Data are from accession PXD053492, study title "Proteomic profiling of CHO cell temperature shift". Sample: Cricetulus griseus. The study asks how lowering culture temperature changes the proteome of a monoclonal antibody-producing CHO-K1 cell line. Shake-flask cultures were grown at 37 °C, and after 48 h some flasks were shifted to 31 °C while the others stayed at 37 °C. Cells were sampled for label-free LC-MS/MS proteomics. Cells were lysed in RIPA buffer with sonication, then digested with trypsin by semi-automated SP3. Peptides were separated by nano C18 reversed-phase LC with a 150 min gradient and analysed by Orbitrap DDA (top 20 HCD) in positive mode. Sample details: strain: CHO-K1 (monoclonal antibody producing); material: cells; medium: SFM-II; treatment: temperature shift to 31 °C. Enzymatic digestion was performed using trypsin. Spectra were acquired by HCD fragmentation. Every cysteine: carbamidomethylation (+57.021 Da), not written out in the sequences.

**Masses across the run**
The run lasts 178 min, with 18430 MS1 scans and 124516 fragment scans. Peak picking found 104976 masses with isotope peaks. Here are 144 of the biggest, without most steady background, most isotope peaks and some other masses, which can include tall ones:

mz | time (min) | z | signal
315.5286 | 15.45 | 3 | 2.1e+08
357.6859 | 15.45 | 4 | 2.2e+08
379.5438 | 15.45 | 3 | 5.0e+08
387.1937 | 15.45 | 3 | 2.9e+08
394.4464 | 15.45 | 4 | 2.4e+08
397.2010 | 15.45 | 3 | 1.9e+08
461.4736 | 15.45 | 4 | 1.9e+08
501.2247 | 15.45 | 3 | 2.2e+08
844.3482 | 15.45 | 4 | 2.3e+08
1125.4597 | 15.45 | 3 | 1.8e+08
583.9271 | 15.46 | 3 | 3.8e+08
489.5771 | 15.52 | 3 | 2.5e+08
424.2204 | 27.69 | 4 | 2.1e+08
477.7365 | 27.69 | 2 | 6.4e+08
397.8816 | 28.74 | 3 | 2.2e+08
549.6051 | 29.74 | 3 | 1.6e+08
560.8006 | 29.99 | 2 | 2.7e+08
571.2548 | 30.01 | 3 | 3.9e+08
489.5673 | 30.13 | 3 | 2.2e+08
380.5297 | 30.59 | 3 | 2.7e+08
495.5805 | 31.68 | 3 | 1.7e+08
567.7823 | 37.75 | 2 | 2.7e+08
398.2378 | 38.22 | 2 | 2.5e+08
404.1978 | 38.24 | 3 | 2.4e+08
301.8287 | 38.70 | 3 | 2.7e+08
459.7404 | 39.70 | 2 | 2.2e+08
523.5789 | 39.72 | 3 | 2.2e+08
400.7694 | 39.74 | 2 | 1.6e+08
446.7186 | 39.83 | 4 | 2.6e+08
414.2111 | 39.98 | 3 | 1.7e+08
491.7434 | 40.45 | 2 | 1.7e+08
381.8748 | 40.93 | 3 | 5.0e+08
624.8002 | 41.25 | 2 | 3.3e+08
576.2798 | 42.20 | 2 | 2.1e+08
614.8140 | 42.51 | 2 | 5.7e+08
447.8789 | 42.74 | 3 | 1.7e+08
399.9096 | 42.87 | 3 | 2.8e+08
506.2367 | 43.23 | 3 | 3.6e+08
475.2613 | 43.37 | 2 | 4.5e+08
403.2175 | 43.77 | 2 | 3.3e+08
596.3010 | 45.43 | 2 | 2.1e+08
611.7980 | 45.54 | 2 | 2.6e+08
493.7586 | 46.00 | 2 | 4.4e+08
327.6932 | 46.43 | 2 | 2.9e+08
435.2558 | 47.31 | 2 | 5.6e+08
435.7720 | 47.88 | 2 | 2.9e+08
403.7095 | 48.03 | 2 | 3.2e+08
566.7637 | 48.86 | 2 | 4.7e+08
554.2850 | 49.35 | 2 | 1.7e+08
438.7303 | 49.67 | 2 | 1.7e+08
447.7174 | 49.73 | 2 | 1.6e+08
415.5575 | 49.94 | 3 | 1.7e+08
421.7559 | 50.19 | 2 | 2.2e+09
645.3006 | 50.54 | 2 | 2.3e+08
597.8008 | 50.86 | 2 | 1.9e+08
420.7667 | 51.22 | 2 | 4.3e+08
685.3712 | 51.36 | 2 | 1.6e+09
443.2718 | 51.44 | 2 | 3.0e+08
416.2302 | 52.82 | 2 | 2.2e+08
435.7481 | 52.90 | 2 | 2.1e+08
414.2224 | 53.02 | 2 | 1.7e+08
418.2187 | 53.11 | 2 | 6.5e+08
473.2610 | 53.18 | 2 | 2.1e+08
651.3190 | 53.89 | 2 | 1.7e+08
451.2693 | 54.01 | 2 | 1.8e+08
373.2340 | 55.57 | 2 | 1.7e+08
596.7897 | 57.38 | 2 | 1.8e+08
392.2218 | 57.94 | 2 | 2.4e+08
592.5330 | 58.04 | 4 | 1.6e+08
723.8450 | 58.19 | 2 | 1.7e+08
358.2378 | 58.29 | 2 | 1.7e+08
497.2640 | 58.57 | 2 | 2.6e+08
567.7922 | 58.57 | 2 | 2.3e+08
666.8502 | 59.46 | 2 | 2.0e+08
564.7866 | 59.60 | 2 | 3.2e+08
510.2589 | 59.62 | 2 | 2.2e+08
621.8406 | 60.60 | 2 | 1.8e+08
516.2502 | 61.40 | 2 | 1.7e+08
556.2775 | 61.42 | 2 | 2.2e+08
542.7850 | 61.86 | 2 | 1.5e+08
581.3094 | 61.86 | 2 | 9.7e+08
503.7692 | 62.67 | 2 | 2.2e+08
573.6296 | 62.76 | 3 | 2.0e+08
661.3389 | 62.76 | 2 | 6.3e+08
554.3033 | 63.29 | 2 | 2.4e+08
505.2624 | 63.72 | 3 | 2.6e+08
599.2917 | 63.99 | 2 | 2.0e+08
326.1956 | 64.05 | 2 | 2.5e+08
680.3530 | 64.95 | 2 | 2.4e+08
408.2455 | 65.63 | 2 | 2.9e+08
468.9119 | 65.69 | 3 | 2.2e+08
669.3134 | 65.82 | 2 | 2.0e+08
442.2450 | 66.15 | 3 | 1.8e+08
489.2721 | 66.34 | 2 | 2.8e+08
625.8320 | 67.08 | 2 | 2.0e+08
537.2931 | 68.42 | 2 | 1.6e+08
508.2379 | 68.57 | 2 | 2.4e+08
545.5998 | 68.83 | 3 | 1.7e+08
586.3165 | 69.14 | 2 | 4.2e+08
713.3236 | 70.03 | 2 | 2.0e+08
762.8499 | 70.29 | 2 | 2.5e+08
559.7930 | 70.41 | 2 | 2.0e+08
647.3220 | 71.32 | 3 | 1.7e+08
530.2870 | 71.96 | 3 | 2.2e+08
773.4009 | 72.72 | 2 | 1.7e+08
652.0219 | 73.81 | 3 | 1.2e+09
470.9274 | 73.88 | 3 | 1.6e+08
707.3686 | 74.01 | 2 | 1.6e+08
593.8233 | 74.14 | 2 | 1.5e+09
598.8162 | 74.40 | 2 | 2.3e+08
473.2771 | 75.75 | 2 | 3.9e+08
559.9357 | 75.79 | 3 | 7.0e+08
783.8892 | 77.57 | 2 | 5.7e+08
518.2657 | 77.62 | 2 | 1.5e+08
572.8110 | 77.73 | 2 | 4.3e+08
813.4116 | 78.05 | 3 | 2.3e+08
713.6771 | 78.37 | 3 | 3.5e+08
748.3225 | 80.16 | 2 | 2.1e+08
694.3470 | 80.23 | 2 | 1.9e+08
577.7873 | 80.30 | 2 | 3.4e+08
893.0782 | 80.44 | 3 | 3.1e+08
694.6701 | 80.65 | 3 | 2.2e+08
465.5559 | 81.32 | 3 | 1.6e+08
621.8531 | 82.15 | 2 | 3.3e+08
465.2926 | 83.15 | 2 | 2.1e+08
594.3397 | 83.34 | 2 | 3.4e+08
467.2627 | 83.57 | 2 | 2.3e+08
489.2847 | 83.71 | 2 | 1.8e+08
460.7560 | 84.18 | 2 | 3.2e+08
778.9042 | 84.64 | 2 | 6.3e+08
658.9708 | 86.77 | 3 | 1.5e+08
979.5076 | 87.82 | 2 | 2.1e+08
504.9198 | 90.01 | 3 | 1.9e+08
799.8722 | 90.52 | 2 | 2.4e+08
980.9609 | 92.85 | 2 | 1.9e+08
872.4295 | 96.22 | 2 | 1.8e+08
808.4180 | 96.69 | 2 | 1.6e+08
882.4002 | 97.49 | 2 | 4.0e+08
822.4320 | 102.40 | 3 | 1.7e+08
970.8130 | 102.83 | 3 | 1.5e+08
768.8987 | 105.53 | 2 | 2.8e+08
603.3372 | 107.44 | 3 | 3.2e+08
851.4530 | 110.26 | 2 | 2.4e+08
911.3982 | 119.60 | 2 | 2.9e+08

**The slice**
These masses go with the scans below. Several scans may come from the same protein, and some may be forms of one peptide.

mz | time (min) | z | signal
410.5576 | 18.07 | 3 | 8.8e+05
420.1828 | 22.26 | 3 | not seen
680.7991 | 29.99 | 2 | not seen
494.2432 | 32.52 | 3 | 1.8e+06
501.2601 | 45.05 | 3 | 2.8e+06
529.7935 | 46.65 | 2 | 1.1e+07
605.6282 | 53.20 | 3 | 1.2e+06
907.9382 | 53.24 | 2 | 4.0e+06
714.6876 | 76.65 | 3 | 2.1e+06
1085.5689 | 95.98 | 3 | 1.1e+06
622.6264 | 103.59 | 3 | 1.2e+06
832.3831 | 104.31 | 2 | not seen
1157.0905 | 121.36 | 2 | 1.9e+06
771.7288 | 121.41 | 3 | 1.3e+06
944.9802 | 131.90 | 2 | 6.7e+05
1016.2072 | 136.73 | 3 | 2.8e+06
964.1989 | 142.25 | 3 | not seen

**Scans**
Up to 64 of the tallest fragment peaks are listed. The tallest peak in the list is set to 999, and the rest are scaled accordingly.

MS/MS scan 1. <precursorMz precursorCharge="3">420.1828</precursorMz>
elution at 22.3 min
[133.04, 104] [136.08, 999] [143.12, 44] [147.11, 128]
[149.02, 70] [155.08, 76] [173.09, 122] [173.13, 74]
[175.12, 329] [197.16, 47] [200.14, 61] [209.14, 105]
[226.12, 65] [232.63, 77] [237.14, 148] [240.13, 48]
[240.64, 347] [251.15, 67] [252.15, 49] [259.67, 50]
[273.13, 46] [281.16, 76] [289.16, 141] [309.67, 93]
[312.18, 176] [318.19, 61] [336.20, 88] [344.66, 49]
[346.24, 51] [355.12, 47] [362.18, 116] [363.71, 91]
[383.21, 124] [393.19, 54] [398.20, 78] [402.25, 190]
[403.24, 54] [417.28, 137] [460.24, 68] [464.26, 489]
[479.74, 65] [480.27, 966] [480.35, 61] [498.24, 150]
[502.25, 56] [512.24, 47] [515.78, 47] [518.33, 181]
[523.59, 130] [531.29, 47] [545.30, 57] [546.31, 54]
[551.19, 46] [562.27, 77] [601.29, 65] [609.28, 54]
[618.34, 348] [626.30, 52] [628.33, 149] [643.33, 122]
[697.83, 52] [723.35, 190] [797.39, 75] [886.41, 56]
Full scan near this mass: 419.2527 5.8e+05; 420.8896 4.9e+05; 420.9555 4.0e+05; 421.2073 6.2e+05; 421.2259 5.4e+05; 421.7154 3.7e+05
Rank 1: GCHVNECLNR [90%]
Source protein: Prolow-density lipoprotein receptor-related protein 1 (Lrp1, A0A8C2LX46)
Peak identities:
175.12	y1
402.25	y3
289.16	y2
133.04	imm. C(cam)
562.27	y4
886.41	y7-H2O
512.24	y8-H2O++
355.12	b3
273.13	y4-NH3++
551.19	b5-NH3
Looks chimeric with: HVVQPGYPAHR [z=3] - b2 237.14, y2 312.18, b3 336.20, y3 383.21, b4 464.26, y4 480.27, b6 618.34, y5 643.33

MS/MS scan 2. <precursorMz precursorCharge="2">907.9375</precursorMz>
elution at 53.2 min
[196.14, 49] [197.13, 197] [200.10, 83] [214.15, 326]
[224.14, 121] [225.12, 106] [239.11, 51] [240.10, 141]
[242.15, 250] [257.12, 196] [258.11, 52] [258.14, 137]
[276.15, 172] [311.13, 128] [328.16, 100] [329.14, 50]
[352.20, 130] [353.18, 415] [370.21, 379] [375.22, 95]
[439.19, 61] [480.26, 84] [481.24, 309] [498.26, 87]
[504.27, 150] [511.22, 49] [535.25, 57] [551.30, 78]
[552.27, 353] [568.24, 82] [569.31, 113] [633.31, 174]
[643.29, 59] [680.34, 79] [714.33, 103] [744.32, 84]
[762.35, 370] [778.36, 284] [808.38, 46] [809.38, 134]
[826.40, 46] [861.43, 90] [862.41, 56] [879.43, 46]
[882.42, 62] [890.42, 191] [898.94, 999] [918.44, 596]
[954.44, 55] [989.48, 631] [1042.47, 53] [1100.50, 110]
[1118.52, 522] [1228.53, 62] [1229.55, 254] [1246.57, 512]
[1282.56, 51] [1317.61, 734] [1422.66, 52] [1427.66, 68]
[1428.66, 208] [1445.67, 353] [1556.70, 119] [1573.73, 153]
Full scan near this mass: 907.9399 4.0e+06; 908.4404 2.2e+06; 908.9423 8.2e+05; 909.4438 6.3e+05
Rank 1: QLQQAQEAGVEEEVEK [99%]
Source protein: Flap endonuclease 1 (I79_022524, G3IFK1)
Peak identities:
898.94	prec-H2O++
1317.61	y12
989.48	y9
918.44	y8
1118.52	y10
1246.57	y11
353.18	b3-NH3
370.21	b3
762.35	y6
1445.67	y13
552.27	b5-NH3
214.15	a2
481.24	b4-NH3
778.36	y14-H2O++
1229.55	y11-NH3
242.15	b2
1428.66	y13-NH3
257.12	QQ internal
633.31	y5
276.15	y2
1573.73	y14
504.27	y4
258.14	y2-H2O
809.38	b7-NH3
352.20	b3-H2O
311.13	AQE-H2O internal
224.14	b2-H2O
1556.70	y14-NH3
569.31	b5
1100.50	y10-H2O
225.12	b2-NH3
714.33	y13-H2O++
328.16	QQA internal
375.22	y3
861.43	y7
498.26	b4
480.26	b4-H2O
200.10	QA internal
680.34	b6-NH3
551.30	b5-H2O
1427.66	y13-H2O
1422.66	b13-H2O
329.14	AQE internal
808.38	b7-H2O
879.43	b8-H2O
826.40	b7

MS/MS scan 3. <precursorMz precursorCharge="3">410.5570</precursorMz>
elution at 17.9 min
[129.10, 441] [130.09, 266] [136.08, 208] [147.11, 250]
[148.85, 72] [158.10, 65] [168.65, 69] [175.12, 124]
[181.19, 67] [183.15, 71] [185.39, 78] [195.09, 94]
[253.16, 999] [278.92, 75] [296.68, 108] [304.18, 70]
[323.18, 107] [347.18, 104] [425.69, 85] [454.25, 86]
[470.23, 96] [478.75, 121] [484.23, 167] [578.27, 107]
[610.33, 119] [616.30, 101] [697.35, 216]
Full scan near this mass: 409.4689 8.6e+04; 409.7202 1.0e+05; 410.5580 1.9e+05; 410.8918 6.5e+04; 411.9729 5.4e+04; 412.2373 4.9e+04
Rank 1: HGKPISSNYVK [99%]
Source protein: ATP-dependent 6-phosphofructokinase (Pfkl, A0A8C2M7T8)
Peak identities:
129.10	y1-H2O
130.09	y1-NH3
147.11	y1
697.35	y6
136.08	imm. Y
484.23	b9-NH3++
610.33	y5
323.18	b3
195.09	b2
454.25	y8++

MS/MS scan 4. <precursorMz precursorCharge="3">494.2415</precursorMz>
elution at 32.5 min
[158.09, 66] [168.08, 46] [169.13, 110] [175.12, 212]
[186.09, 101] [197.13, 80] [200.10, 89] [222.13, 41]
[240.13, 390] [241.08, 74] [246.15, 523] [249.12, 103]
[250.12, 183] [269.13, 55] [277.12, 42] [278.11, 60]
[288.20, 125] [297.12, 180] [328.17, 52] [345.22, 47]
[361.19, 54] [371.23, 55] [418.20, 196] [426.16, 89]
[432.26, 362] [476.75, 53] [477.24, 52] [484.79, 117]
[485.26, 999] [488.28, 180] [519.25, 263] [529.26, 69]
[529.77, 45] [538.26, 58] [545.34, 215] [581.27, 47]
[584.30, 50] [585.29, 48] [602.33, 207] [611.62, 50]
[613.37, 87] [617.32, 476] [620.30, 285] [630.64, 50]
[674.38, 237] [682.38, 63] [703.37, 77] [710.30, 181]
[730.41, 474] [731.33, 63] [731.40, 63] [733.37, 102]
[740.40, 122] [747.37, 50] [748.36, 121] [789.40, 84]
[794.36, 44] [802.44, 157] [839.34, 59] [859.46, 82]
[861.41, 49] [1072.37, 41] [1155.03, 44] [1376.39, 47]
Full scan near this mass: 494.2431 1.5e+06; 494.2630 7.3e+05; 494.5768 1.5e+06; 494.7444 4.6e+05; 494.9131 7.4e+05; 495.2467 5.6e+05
Rank 1: NYKPVMQTTGDAR [99%]
Source protein: Neutral cholesterol ester hydrolase 1 (Nceh1, G3H6H1)
Peak identities:
246.15	y2
620.30	y6
519.25	y5
175.12	y1
602.33	b5
418.20	y4
250.12	a2
748.36	y7
733.37	b6
529.26	y10-H2O++
158.09	y1-NH3
731.33	y7-NH3
278.11	b2
538.26	y10++
361.19	y3
328.17	PVM internal
Looks chimeric with: QGQELSAVR [z=2] - b2 186.09, y3 345.22, y4 432.26, y5 545.34, y6 674.38, y7 802.44, y8 859.46

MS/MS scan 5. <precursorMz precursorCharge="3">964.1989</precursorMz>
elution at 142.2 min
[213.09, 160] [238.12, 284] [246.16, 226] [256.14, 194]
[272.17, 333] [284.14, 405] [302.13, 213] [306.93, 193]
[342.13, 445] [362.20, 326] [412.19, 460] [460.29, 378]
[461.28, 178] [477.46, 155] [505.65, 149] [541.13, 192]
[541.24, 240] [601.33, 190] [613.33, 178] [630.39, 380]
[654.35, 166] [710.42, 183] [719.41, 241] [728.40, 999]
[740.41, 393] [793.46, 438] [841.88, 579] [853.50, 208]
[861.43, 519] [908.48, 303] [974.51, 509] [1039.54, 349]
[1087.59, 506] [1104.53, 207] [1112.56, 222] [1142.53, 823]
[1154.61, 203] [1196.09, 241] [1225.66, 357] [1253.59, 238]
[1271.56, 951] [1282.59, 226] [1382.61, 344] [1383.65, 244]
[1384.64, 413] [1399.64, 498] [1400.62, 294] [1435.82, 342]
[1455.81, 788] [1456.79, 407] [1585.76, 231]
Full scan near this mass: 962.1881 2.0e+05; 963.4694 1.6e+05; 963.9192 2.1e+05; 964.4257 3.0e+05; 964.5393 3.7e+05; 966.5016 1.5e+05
Rank 1: LPDLTTVISVDAPLPGTLLLDDVVAAGSK [90%]
Source protein: Medium-chain acyl-CoA ligase ACSF2, mitochondrial (Acsf2, G3HBE7)
Peak identities:
728.40	y15++
1455.81	y15
861.43	y9
974.51	y10
1087.59	y11
740.41	b7
1225.66	b12
1435.82	b14
362.20	y4
719.41	y15-H2O++
302.13	SVD internal
853.50	b8
1154.61	b11

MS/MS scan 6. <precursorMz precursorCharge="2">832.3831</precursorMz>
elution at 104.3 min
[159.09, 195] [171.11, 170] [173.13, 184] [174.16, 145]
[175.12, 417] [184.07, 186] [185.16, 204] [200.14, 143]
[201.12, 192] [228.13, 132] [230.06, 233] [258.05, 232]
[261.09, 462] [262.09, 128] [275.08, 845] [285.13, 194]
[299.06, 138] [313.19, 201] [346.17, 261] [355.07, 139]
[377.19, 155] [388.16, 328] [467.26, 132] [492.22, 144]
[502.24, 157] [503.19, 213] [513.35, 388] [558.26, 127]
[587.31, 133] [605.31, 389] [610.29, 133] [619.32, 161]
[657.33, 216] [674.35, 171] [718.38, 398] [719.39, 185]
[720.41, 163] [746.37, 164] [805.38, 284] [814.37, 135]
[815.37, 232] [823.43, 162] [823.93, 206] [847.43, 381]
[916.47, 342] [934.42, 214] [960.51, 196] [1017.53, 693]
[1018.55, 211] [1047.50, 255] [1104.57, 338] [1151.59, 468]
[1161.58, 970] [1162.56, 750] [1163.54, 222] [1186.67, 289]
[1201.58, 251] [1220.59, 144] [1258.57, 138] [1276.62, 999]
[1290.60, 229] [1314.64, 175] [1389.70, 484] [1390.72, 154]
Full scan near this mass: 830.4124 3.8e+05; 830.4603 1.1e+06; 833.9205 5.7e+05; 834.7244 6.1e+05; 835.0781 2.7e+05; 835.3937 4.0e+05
Rank 1: CNLDGSGLEIIDAMR [90%]
Source protein: Prolow-density lipoprotein receptor-related protein 1 (Lrp1, A0A8C2LX46)
Peak identities:
1276.62	y12
1161.58	y11
275.08	b2
1017.53	y9
1389.70	y13
175.12	y1
718.38	y6
605.31	y5
847.43	y7
1104.57	y10
388.16	b3
258.05	b2-NH3
503.19	b4
960.51	y8
171.11	GL internal
377.19	y3
492.22	y4
200.14	NL-CO internal
587.31	y5-H2O
228.13	NL internal

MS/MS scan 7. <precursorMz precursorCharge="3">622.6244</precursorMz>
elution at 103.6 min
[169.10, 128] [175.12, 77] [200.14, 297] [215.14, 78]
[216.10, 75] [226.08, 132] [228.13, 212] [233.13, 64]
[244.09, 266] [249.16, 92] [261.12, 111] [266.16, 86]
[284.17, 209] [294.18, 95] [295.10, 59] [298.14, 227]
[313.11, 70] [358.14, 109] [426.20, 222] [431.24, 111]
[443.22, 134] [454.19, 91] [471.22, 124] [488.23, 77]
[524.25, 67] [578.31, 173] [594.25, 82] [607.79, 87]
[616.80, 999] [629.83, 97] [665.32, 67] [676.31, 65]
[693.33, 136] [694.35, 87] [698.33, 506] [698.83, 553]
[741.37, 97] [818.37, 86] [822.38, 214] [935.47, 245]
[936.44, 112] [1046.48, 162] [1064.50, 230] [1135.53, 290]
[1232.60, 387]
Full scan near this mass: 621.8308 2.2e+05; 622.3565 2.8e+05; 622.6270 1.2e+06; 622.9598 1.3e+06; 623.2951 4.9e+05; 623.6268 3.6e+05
Rank 1: GGENIYPAELEDFFHK [99%]
Source protein: Medium-chain acyl-CoA ligase ACSF2, mitochondrial (Acsf2, G3HBE7)
Peak identities:
616.80	y10++
698.83	y11++ iso1
698.33	y11++
1232.60	y10
200.14	NI-CO internal
1135.53	y9
244.09	b3
935.47	y7
1064.50	y8
298.14	PAE internal
822.38	y6
228.13	NI internal
284.17	y2
578.31	y4
1046.48	y8-H2O
693.33	y5
443.22	a5
226.08	b3-H2O
169.10	PA internal
471.22	b5
431.24	y3
261.12	YP internal
358.14	b4
454.19	b5-NH3
607.79	y10-H2O++
266.16	y2-H2O
216.10	a3
676.31	y5-NH3
233.13	YP-CO internal

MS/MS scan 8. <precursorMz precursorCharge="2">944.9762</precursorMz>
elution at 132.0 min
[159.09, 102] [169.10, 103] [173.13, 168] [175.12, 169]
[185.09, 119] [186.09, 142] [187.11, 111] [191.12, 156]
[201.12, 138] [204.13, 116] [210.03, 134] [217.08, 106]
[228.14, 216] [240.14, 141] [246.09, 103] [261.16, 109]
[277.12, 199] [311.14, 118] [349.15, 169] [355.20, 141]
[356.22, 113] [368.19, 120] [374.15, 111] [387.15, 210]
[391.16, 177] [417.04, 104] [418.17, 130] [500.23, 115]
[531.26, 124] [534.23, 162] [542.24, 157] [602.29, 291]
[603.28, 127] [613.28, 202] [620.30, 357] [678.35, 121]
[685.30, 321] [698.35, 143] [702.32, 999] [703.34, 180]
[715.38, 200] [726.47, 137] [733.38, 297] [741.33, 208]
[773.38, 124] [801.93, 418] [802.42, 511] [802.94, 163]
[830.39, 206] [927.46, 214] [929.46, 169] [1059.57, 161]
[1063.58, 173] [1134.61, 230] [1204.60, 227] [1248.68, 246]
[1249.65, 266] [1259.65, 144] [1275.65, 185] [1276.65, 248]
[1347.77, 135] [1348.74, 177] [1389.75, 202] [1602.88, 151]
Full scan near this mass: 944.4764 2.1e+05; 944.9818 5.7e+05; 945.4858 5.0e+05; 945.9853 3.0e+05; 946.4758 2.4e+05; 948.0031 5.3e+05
Rank 1: SNFSLAILNVGAPAAGMNAA [90%]
Source protein: ATP-dependent 6-phosphofructokinase (Pfkl, A0A8C2M7T8)
Peak identities:
702.32	y8
620.30	b6
685.30	y8-NH3
733.38	b7
602.29	b6-H2O
228.14	VGA internal
830.39	y10
715.38	b7-H2O
349.15	b3
929.46	y11
534.23	y6
1059.57	b10
542.24	PAAGMN internal
240.14	APA internal
418.17	b4-H2O
603.28	b6-NH3
531.26	b5-H2O

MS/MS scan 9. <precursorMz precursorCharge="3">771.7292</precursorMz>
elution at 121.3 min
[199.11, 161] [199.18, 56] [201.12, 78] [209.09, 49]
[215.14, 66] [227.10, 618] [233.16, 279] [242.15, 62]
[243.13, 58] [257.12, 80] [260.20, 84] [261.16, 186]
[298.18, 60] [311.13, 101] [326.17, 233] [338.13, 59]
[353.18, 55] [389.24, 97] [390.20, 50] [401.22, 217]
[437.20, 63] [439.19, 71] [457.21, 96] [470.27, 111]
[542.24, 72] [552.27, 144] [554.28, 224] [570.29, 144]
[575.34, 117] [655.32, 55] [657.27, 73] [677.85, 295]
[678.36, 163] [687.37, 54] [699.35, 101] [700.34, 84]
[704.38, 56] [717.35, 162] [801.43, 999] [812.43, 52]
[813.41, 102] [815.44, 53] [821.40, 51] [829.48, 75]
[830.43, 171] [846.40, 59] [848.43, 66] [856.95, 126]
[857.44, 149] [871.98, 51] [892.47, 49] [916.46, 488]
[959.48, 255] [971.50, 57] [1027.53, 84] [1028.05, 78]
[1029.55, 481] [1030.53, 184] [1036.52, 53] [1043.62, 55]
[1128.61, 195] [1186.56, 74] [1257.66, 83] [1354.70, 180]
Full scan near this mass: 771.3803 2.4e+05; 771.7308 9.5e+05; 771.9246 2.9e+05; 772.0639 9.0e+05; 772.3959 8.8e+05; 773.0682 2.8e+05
Rank 1: EAQQLFLEPEVLDPESVELK [99%]
Source protein: Flap endonuclease 1 (I79_022524, G3IFK1)
Peak identities:
801.43	y7
227.10	EP internal
916.46	y8
1029.55	y9
677.85	y12++
233.16	LF-CO internal
959.48	b8
326.17	PEV internal
554.28	PEVLD internal
401.22	y7++
1128.61	y10
261.16	LF internal
1354.70	y12
830.43	b7
717.35	b6
199.11	EP-CO internal
570.29	b5
552.27	b5-H2O
575.34	y5
813.41	b7-NH3
311.13	b3-H2O
699.35	b6-H2O
389.24	y3
457.21	b4
700.34	b6-NH3
260.20	y2
1257.66	y11
257.12	QQ internal
439.19	b4-H2O
215.14	LE-CO internal
242.15	QL internal
243.13	LE internal
704.38	y6
655.32	PESVEL internal
812.43	b7-H2O
390.20	FLE internal
209.09	EP-H2O internal

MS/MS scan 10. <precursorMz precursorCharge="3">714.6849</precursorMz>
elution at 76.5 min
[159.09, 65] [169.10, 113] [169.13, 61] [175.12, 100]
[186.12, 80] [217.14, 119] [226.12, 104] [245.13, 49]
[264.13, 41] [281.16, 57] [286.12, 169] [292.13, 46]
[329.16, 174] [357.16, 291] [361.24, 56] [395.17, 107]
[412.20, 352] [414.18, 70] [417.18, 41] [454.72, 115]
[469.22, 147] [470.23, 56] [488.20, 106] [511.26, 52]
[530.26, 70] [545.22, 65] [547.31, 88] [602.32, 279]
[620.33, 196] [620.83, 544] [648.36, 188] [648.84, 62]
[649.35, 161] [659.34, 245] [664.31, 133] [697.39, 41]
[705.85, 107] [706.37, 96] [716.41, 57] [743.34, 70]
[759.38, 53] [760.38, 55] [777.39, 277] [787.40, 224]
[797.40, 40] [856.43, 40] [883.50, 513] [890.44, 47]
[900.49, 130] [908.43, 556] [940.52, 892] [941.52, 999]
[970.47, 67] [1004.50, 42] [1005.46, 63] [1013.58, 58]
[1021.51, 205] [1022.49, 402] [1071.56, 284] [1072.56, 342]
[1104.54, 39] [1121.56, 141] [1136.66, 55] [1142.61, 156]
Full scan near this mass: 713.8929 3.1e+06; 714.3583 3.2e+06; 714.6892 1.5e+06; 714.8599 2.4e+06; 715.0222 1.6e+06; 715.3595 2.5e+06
Rank 1: IMPHTEAQIVNMETGELTK [90%]
Source protein: Medium-chain acyl-CoA ligase ACSF2, mitochondrial (Acsf2, G3HBE7)
Peak identities:
908.43	b8
1022.49	y9
777.39	y7
1021.51	b9
648.36	y6
1121.56	y10
664.31	PHTEAQ internal
217.14	a2
454.72	b8++
547.31	y5
1005.46	y9-NH3
361.24	y3
760.38	y7-NH3
759.38	y7-H2O
511.26	b9++
245.13	b2
890.44	y8-H2O
1004.50	b9-NH3
1104.54	y10-NH3
Looks chimeric with: MGPAMGPALGAGIER [z=2] - y1 175.12, b3 286.12, b4 357.16, b5 488.20, b6 545.22, y6 602.32, y9 883.50, y10 940.52, y11 1071.56, y12 1142.61

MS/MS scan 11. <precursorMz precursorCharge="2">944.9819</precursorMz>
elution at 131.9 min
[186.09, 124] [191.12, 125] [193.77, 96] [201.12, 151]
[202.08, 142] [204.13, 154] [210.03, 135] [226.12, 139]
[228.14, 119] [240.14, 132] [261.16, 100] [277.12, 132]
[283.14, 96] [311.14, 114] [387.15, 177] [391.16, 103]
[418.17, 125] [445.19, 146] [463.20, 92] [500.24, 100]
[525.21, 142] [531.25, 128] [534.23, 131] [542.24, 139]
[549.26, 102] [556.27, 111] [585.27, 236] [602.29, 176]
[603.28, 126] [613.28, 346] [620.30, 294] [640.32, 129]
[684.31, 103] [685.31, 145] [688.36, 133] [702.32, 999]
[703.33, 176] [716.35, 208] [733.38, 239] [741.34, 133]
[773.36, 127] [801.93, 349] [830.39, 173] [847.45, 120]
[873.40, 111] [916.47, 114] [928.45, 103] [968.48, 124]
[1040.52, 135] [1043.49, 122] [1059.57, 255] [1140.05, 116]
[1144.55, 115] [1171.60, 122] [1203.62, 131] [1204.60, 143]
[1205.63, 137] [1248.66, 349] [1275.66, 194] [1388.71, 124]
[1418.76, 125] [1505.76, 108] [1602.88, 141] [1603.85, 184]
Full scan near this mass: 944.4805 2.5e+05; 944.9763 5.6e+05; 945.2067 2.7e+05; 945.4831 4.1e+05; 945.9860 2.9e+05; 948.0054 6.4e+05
Same precursor as scan 8 and at about the same time. Recurring here: that scan's b6, b7, b10, y6, y8 and y10.
Rank 1: SNFSLAILNVGAPAAGMNAA [99%]
Source protein: ATP-dependent 6-phosphofructokinase (Pfkl, A0A8C2M7T8)
Peak identities:
702.32	y8
620.30	b6
1059.57	b10
733.38	b7
716.35	b7-NH3
602.29	b6-H2O
830.39	y10
685.31	y8-NH3
202.08	b2
542.24	PAAGMN internal
226.12	GAP internal
534.23	y6
531.25	b5-H2O
773.36	y9
603.28	b6-NH3
418.17	b4-H2O
1043.49	y12
228.14	VGA internal
549.26	b5
463.20	y5

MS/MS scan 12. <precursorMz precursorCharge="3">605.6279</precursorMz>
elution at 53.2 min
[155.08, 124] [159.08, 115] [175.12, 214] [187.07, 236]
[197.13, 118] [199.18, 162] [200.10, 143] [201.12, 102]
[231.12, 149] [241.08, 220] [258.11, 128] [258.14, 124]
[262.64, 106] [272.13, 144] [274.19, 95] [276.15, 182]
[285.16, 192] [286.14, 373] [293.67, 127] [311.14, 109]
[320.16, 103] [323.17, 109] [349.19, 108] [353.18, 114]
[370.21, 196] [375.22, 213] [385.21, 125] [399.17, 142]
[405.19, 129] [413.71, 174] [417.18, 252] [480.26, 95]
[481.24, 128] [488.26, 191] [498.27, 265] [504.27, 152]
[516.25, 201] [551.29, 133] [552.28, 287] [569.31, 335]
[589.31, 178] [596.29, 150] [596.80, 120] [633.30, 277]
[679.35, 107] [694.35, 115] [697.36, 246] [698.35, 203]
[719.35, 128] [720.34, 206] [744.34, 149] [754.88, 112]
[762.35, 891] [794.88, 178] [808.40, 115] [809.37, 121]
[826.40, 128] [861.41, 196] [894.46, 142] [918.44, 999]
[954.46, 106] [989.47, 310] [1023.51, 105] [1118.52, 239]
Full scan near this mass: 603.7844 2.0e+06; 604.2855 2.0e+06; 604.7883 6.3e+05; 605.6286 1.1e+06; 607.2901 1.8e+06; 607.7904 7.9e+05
Same neutral mass as scan 2, in a different charge state and at about the same time. The peaks in common include scan 2's y3, y4, y5, y6, y7, y8, y9 and y10.
Rank 1: QLQQAQEAGVEEEVEK [99%]
Source protein: Flap endonuclease 1 (I79_022524, G3IFK1)
Peak identities:
918.44	y8
762.35	y6
286.14	GVE internal
569.31	b5
989.47	y9
552.28	b5-NH3
633.30	y5
498.27	b4
697.36	b6
1118.52	y10
375.22	y3
370.21	b3
861.41	y7
276.15	y2
504.27	y4
744.34	y6-H2O
200.10	QA internal
551.29	b5-H2O
258.11	QE internal
481.24	b4-NH3
826.40	b7
258.14	y2-H2O
809.37	b7-NH3
808.40	b7-H2O
353.18	b3-NH3
679.35	b6-H2O
954.46	b9
480.26	b4-H2O

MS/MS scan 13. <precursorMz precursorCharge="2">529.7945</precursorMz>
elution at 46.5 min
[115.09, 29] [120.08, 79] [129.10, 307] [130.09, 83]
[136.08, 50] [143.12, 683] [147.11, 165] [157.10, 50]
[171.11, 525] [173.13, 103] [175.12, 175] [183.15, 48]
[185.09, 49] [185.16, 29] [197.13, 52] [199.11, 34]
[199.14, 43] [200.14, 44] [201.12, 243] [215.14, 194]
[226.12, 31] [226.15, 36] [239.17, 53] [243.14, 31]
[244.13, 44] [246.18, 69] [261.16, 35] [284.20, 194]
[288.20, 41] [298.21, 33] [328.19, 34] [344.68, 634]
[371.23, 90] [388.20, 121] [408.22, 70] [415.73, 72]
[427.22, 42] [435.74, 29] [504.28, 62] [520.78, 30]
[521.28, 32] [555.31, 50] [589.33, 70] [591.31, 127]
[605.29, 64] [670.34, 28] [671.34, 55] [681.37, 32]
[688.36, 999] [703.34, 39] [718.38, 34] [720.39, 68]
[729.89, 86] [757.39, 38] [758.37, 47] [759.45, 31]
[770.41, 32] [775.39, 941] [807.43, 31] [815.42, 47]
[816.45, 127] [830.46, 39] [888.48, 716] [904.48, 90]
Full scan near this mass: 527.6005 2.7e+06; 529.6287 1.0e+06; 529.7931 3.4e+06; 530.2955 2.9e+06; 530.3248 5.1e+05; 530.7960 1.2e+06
Rank 1: AVISPSTVER [99%]
Source protein: NADH dehydrogenase [ubiquinone] 1 beta subcomplex subunit 11, mitochondrial (NDUFB11, Q6DQX6)
Peak identities:
688.36	y6
775.39	y7
888.48	y8
143.12	a2
344.68	y6++
171.11	b2
201.12	IS internal
284.20	b3
175.12	y1
591.31	y5
388.20	y7++
173.13	IS-CO internal
371.23	b4
504.28	y4
671.34	y6-NH3
555.31	b6
157.10	SP-CO internal
185.09	SP internal
758.37	y7-NH3
757.39	y7-H2O
521.28	prec-NH3++
520.78	prec-H2O++
435.74	y8-H2O++

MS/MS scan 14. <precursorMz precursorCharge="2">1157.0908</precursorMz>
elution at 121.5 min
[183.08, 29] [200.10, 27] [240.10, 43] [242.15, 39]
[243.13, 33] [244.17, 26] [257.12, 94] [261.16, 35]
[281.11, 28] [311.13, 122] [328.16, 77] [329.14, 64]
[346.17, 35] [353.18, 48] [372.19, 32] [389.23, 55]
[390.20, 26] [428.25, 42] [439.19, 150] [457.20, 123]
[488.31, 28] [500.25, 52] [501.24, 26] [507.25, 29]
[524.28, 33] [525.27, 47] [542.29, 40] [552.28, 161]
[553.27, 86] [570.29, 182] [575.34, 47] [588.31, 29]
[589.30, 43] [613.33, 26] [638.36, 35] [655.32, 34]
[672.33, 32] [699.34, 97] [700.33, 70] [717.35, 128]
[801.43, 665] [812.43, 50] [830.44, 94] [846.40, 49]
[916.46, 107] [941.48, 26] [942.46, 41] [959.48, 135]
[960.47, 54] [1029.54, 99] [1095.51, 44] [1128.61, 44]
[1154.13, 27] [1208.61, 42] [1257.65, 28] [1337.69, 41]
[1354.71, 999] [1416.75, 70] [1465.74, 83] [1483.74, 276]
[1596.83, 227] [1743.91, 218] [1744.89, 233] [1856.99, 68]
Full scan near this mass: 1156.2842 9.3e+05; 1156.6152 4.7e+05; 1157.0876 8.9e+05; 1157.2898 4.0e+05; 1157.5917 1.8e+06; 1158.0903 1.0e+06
The same neutral mass as scan 9, in a different charge state and at about the same time. Recurring here: that scan's b8, y5, y7, y8, y9, y10, y11 and y12.
Rank 1: EAQQLFLEPEVLDPESVELK [99%]
Source protein: Flap endonuclease 1 (I79_022524, G3IFK1)
Peak identities:
1354.71	y12
801.43	y7
1483.74	y13
1596.83	y14
1743.91	y15
570.29	b5
552.28	b5-H2O
439.19	b4-H2O
959.48	b8
717.35	b6
457.20	b4
311.13	b3-H2O
916.46	y8
1029.54	y9
699.34	b6-H2O
257.12	QQ internal
830.44	b7
1465.74	y13-H2O
328.16	AQQ internal
700.33	b6-NH3
1856.99	y16
329.14	b3
812.43	b7-H2O
575.34	y5
1128.61	y10
1337.69	y12-NH3
942.46	b8-NH3
242.15	QL internal
261.16	LF internal
243.13	LE internal
372.19	FLE-H2O internal
183.08	b2-H2O
488.31	y4
1257.65	y11
200.10	AQ internal
390.20	FLE internal
941.48	b8-H2O

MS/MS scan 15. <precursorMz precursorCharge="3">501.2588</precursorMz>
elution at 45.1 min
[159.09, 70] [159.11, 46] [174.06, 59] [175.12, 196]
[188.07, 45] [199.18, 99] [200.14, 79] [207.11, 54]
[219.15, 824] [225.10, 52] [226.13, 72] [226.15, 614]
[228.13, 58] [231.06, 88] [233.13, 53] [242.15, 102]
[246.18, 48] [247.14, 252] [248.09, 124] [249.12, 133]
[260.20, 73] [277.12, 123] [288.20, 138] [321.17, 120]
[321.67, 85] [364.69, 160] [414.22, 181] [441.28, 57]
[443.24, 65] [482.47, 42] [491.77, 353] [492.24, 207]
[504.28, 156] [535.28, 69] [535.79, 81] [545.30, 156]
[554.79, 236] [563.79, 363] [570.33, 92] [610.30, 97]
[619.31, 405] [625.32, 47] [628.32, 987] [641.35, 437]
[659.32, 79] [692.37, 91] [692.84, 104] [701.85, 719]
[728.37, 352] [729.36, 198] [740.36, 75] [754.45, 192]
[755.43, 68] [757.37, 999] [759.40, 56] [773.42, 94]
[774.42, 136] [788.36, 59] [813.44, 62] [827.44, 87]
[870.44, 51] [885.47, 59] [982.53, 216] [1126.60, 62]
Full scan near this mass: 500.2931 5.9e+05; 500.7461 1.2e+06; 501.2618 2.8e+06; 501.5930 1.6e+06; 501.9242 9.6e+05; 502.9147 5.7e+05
Rank 1: VFEGSPKPDEQLR [99%]
Source protein: Neutral cholesterol ester hydrolase 1 (Nceh1, G3H6H1)
Peak identities:
757.37	y6
628.32	y11++
219.15	a2
701.85	y12++
226.15	PK internal
619.31	y11-H2O++
563.79	y10++
491.77	y8++
728.37	b7-NH3
247.14	b2
554.79	y10-H2O++
982.53	y8
175.12	y1
364.69	b7-NH3++
545.30	y4
288.20	y2
249.12	FE-CO internal
277.12	FE internal
692.84	y12-H2O++
242.15	QL internal
535.79	y9++ iso1
740.36	y6-NH3
535.28	y9++
443.24	y7++
885.47	y7

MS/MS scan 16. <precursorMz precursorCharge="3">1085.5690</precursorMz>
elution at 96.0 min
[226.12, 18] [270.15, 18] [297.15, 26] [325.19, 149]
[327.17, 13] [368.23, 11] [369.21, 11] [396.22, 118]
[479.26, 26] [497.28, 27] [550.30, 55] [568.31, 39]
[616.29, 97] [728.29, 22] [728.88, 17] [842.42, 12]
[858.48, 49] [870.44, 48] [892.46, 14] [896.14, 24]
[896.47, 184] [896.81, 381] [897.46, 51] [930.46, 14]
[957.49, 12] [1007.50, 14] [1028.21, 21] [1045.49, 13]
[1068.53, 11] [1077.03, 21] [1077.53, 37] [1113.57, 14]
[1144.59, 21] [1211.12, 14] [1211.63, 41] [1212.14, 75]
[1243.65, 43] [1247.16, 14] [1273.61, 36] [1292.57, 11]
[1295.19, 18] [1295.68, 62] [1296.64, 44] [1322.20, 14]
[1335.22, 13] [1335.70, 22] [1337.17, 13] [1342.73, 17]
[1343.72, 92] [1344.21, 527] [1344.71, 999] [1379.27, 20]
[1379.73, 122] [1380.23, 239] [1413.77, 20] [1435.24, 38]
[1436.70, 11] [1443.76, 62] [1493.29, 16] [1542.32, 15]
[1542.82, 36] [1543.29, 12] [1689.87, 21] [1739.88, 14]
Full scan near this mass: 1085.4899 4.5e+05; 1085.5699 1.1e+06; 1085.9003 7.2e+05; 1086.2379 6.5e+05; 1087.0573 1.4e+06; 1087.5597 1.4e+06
Rank 1: no confident match

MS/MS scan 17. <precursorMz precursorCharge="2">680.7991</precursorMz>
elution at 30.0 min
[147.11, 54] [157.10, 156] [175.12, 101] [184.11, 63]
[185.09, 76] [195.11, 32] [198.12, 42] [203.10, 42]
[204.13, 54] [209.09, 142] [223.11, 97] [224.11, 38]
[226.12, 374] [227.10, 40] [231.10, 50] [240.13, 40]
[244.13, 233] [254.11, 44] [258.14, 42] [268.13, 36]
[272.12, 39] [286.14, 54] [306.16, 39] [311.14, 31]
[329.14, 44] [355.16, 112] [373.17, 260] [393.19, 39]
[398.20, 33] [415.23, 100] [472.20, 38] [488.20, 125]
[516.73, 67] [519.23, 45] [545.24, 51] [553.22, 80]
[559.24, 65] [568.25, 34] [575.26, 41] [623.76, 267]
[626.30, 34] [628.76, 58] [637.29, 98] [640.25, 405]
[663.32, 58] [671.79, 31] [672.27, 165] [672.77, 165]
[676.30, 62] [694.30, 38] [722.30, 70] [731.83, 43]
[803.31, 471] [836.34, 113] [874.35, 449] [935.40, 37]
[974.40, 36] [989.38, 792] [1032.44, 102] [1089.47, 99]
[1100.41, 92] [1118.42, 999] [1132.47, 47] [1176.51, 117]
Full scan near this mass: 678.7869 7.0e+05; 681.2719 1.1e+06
Rank 1: SPSGPVCTCPNGK [99%]
Source protein: Prolow-density lipoprotein receptor-related protein 1 (Lrp1, A0A8C2LX46)
Peak identities:
244.13	a3
157.10	a2
1176.51	y11
836.34	y7
1032.44	y9
415.23	y4
1089.47	y10
637.29	y12++
185.09	b2
516.73	y9++
676.30	y6
147.11	y1
204.13	y2
545.24	y10++
254.11	b3-H2O
329.14	b4
575.26	y5
272.12	b3
935.40	y8
398.20	y4-NH3
311.14	b4-H2O
671.79	prec-H2O++

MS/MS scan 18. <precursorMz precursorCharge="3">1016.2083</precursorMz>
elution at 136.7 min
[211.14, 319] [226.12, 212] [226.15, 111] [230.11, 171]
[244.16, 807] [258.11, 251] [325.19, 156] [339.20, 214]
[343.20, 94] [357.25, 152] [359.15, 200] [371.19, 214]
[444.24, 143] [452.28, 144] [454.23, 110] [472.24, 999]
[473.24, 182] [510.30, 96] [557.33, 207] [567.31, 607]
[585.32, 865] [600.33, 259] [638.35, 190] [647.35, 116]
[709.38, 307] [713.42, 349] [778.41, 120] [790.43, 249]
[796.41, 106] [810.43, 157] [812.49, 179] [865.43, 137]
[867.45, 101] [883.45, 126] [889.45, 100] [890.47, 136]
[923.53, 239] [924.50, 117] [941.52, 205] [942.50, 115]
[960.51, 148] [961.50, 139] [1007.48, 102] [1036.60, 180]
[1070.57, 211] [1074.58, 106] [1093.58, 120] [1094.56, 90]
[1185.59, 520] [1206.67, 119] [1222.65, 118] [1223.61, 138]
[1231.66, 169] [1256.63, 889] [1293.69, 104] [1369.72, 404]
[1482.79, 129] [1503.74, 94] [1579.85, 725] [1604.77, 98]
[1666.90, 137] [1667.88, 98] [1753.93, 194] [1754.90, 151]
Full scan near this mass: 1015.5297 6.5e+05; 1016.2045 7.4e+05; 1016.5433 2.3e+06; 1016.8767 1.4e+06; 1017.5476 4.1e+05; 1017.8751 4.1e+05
Rank 1: ITQEIPQLLDAASSPLIADEEVLQDLPK [99%]
Source protein: Neutral cholesterol ester hydrolase 1 (Nceh1, G3H6H1)
Peak identities:
472.24	b4
1256.63	y11
585.32	b5
244.16	y2
1579.85	y14
567.31	b5-H2O
1185.59	y10
1369.72	y12
713.42	y6
211.14	IP internal
600.33	y5
258.11	QE internal
790.43	y14++
923.53	b8
371.19	QEI internal
339.20	IPQ internal
226.12	PQ internal
1070.57	y9
557.33	a5
941.52	y8
359.15	TQE internal
1753.93	y16
1036.60	b9
812.49	y7
230.11	TQ internal
1231.66	y23++
810.43	b7
325.19	b3-H2O
357.25	y3
452.28	IPQL internal
444.24	a4
1666.90	y15
1482.79	y13
1222.65	b11
924.50	y8-NH3
226.15	y2-H2O
454.23	b4-H2O
1293.69	b12
343.20	b3

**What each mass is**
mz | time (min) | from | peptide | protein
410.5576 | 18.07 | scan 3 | HGKPISSNYVK | Pfkl
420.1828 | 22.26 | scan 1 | GCHVNECLNR | Lrp1
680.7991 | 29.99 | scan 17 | SPSGPVCTCPNGK | Lrp1
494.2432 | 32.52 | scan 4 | NYKPVMQTTGDAR | Nceh1
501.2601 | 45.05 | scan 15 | VFEGSPKPDEQLR | Nceh1
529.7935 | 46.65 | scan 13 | AVISPSTVER | NDUFB11
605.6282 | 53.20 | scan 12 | QLQQAQEAGVEEEVEK | Flap endonuclease 1 (G3IFK1)
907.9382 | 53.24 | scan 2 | QLQQAQEAGVEEEVEK | Flap endonuclease 1 (G3IFK1)
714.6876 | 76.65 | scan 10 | IMPHTEAQIVNMETGELTK | Acsf2
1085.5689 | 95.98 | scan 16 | unassigned | -
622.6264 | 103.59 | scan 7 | GGENIYPAELEDFFHK | Acsf2
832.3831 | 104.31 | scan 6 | CNLDGSGLEIIDAMR | Lrp1
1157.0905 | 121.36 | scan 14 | EAQQLFLEPEVLDPESVELK | Flap endonuclease 1 (G3IFK1)
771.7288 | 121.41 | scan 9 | EAQQLFLEPEVLDPESVELK | Flap endonuclease 1 (G3IFK1)
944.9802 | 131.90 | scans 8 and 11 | SNFSLAILNVGAPAAGMNAA | Pfkl
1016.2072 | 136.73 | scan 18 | ITQEIPQLLDAASSPLIADEEVLQDLPK | Nceh1
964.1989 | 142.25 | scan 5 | LPDLTTVISVDAPLPGTLLLDDVVAAGSK | Acsf2

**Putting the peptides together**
- Scans 1, 6 and 17: 3 peptides of Prolow-density lipoprotein receptor-related protein 1 (Lrp1, A0A8C2LX46). These scans cover residues 1769-1783, 2938-2947 and 4163-4175 of its 4544 residues.
- Scans 2, 9, 12 and 14: 2 peptides of Flap endonuclease 1 (I79_022524, G3IFK1). These scans cover residues 110-125 and 310-329 of its 412 residues.
- Scans 3, 8 and 11: 2 peptides of ATP-dependent 6-phosphofructokinase (Pfkl, A0A8C2M7T8). These scans cover residues 270-280 and 398-417 of its 780 residues.
- Scans 4, 15 and 18: 3 peptides of Neutral cholesterol ester hydrolase 1 (Nceh1, G3H6H1). These scans cover residues 94-106 and 299-339 of its 408 residues.
- Scans 5, 7 and 10: 3 peptides of Medium-chain acyl-CoA ligase ACSF2, mitochondrial (Acsf2, G3HBE7). These scans cover residues 210-238, 436-454 and 516-531 of its 615 residues.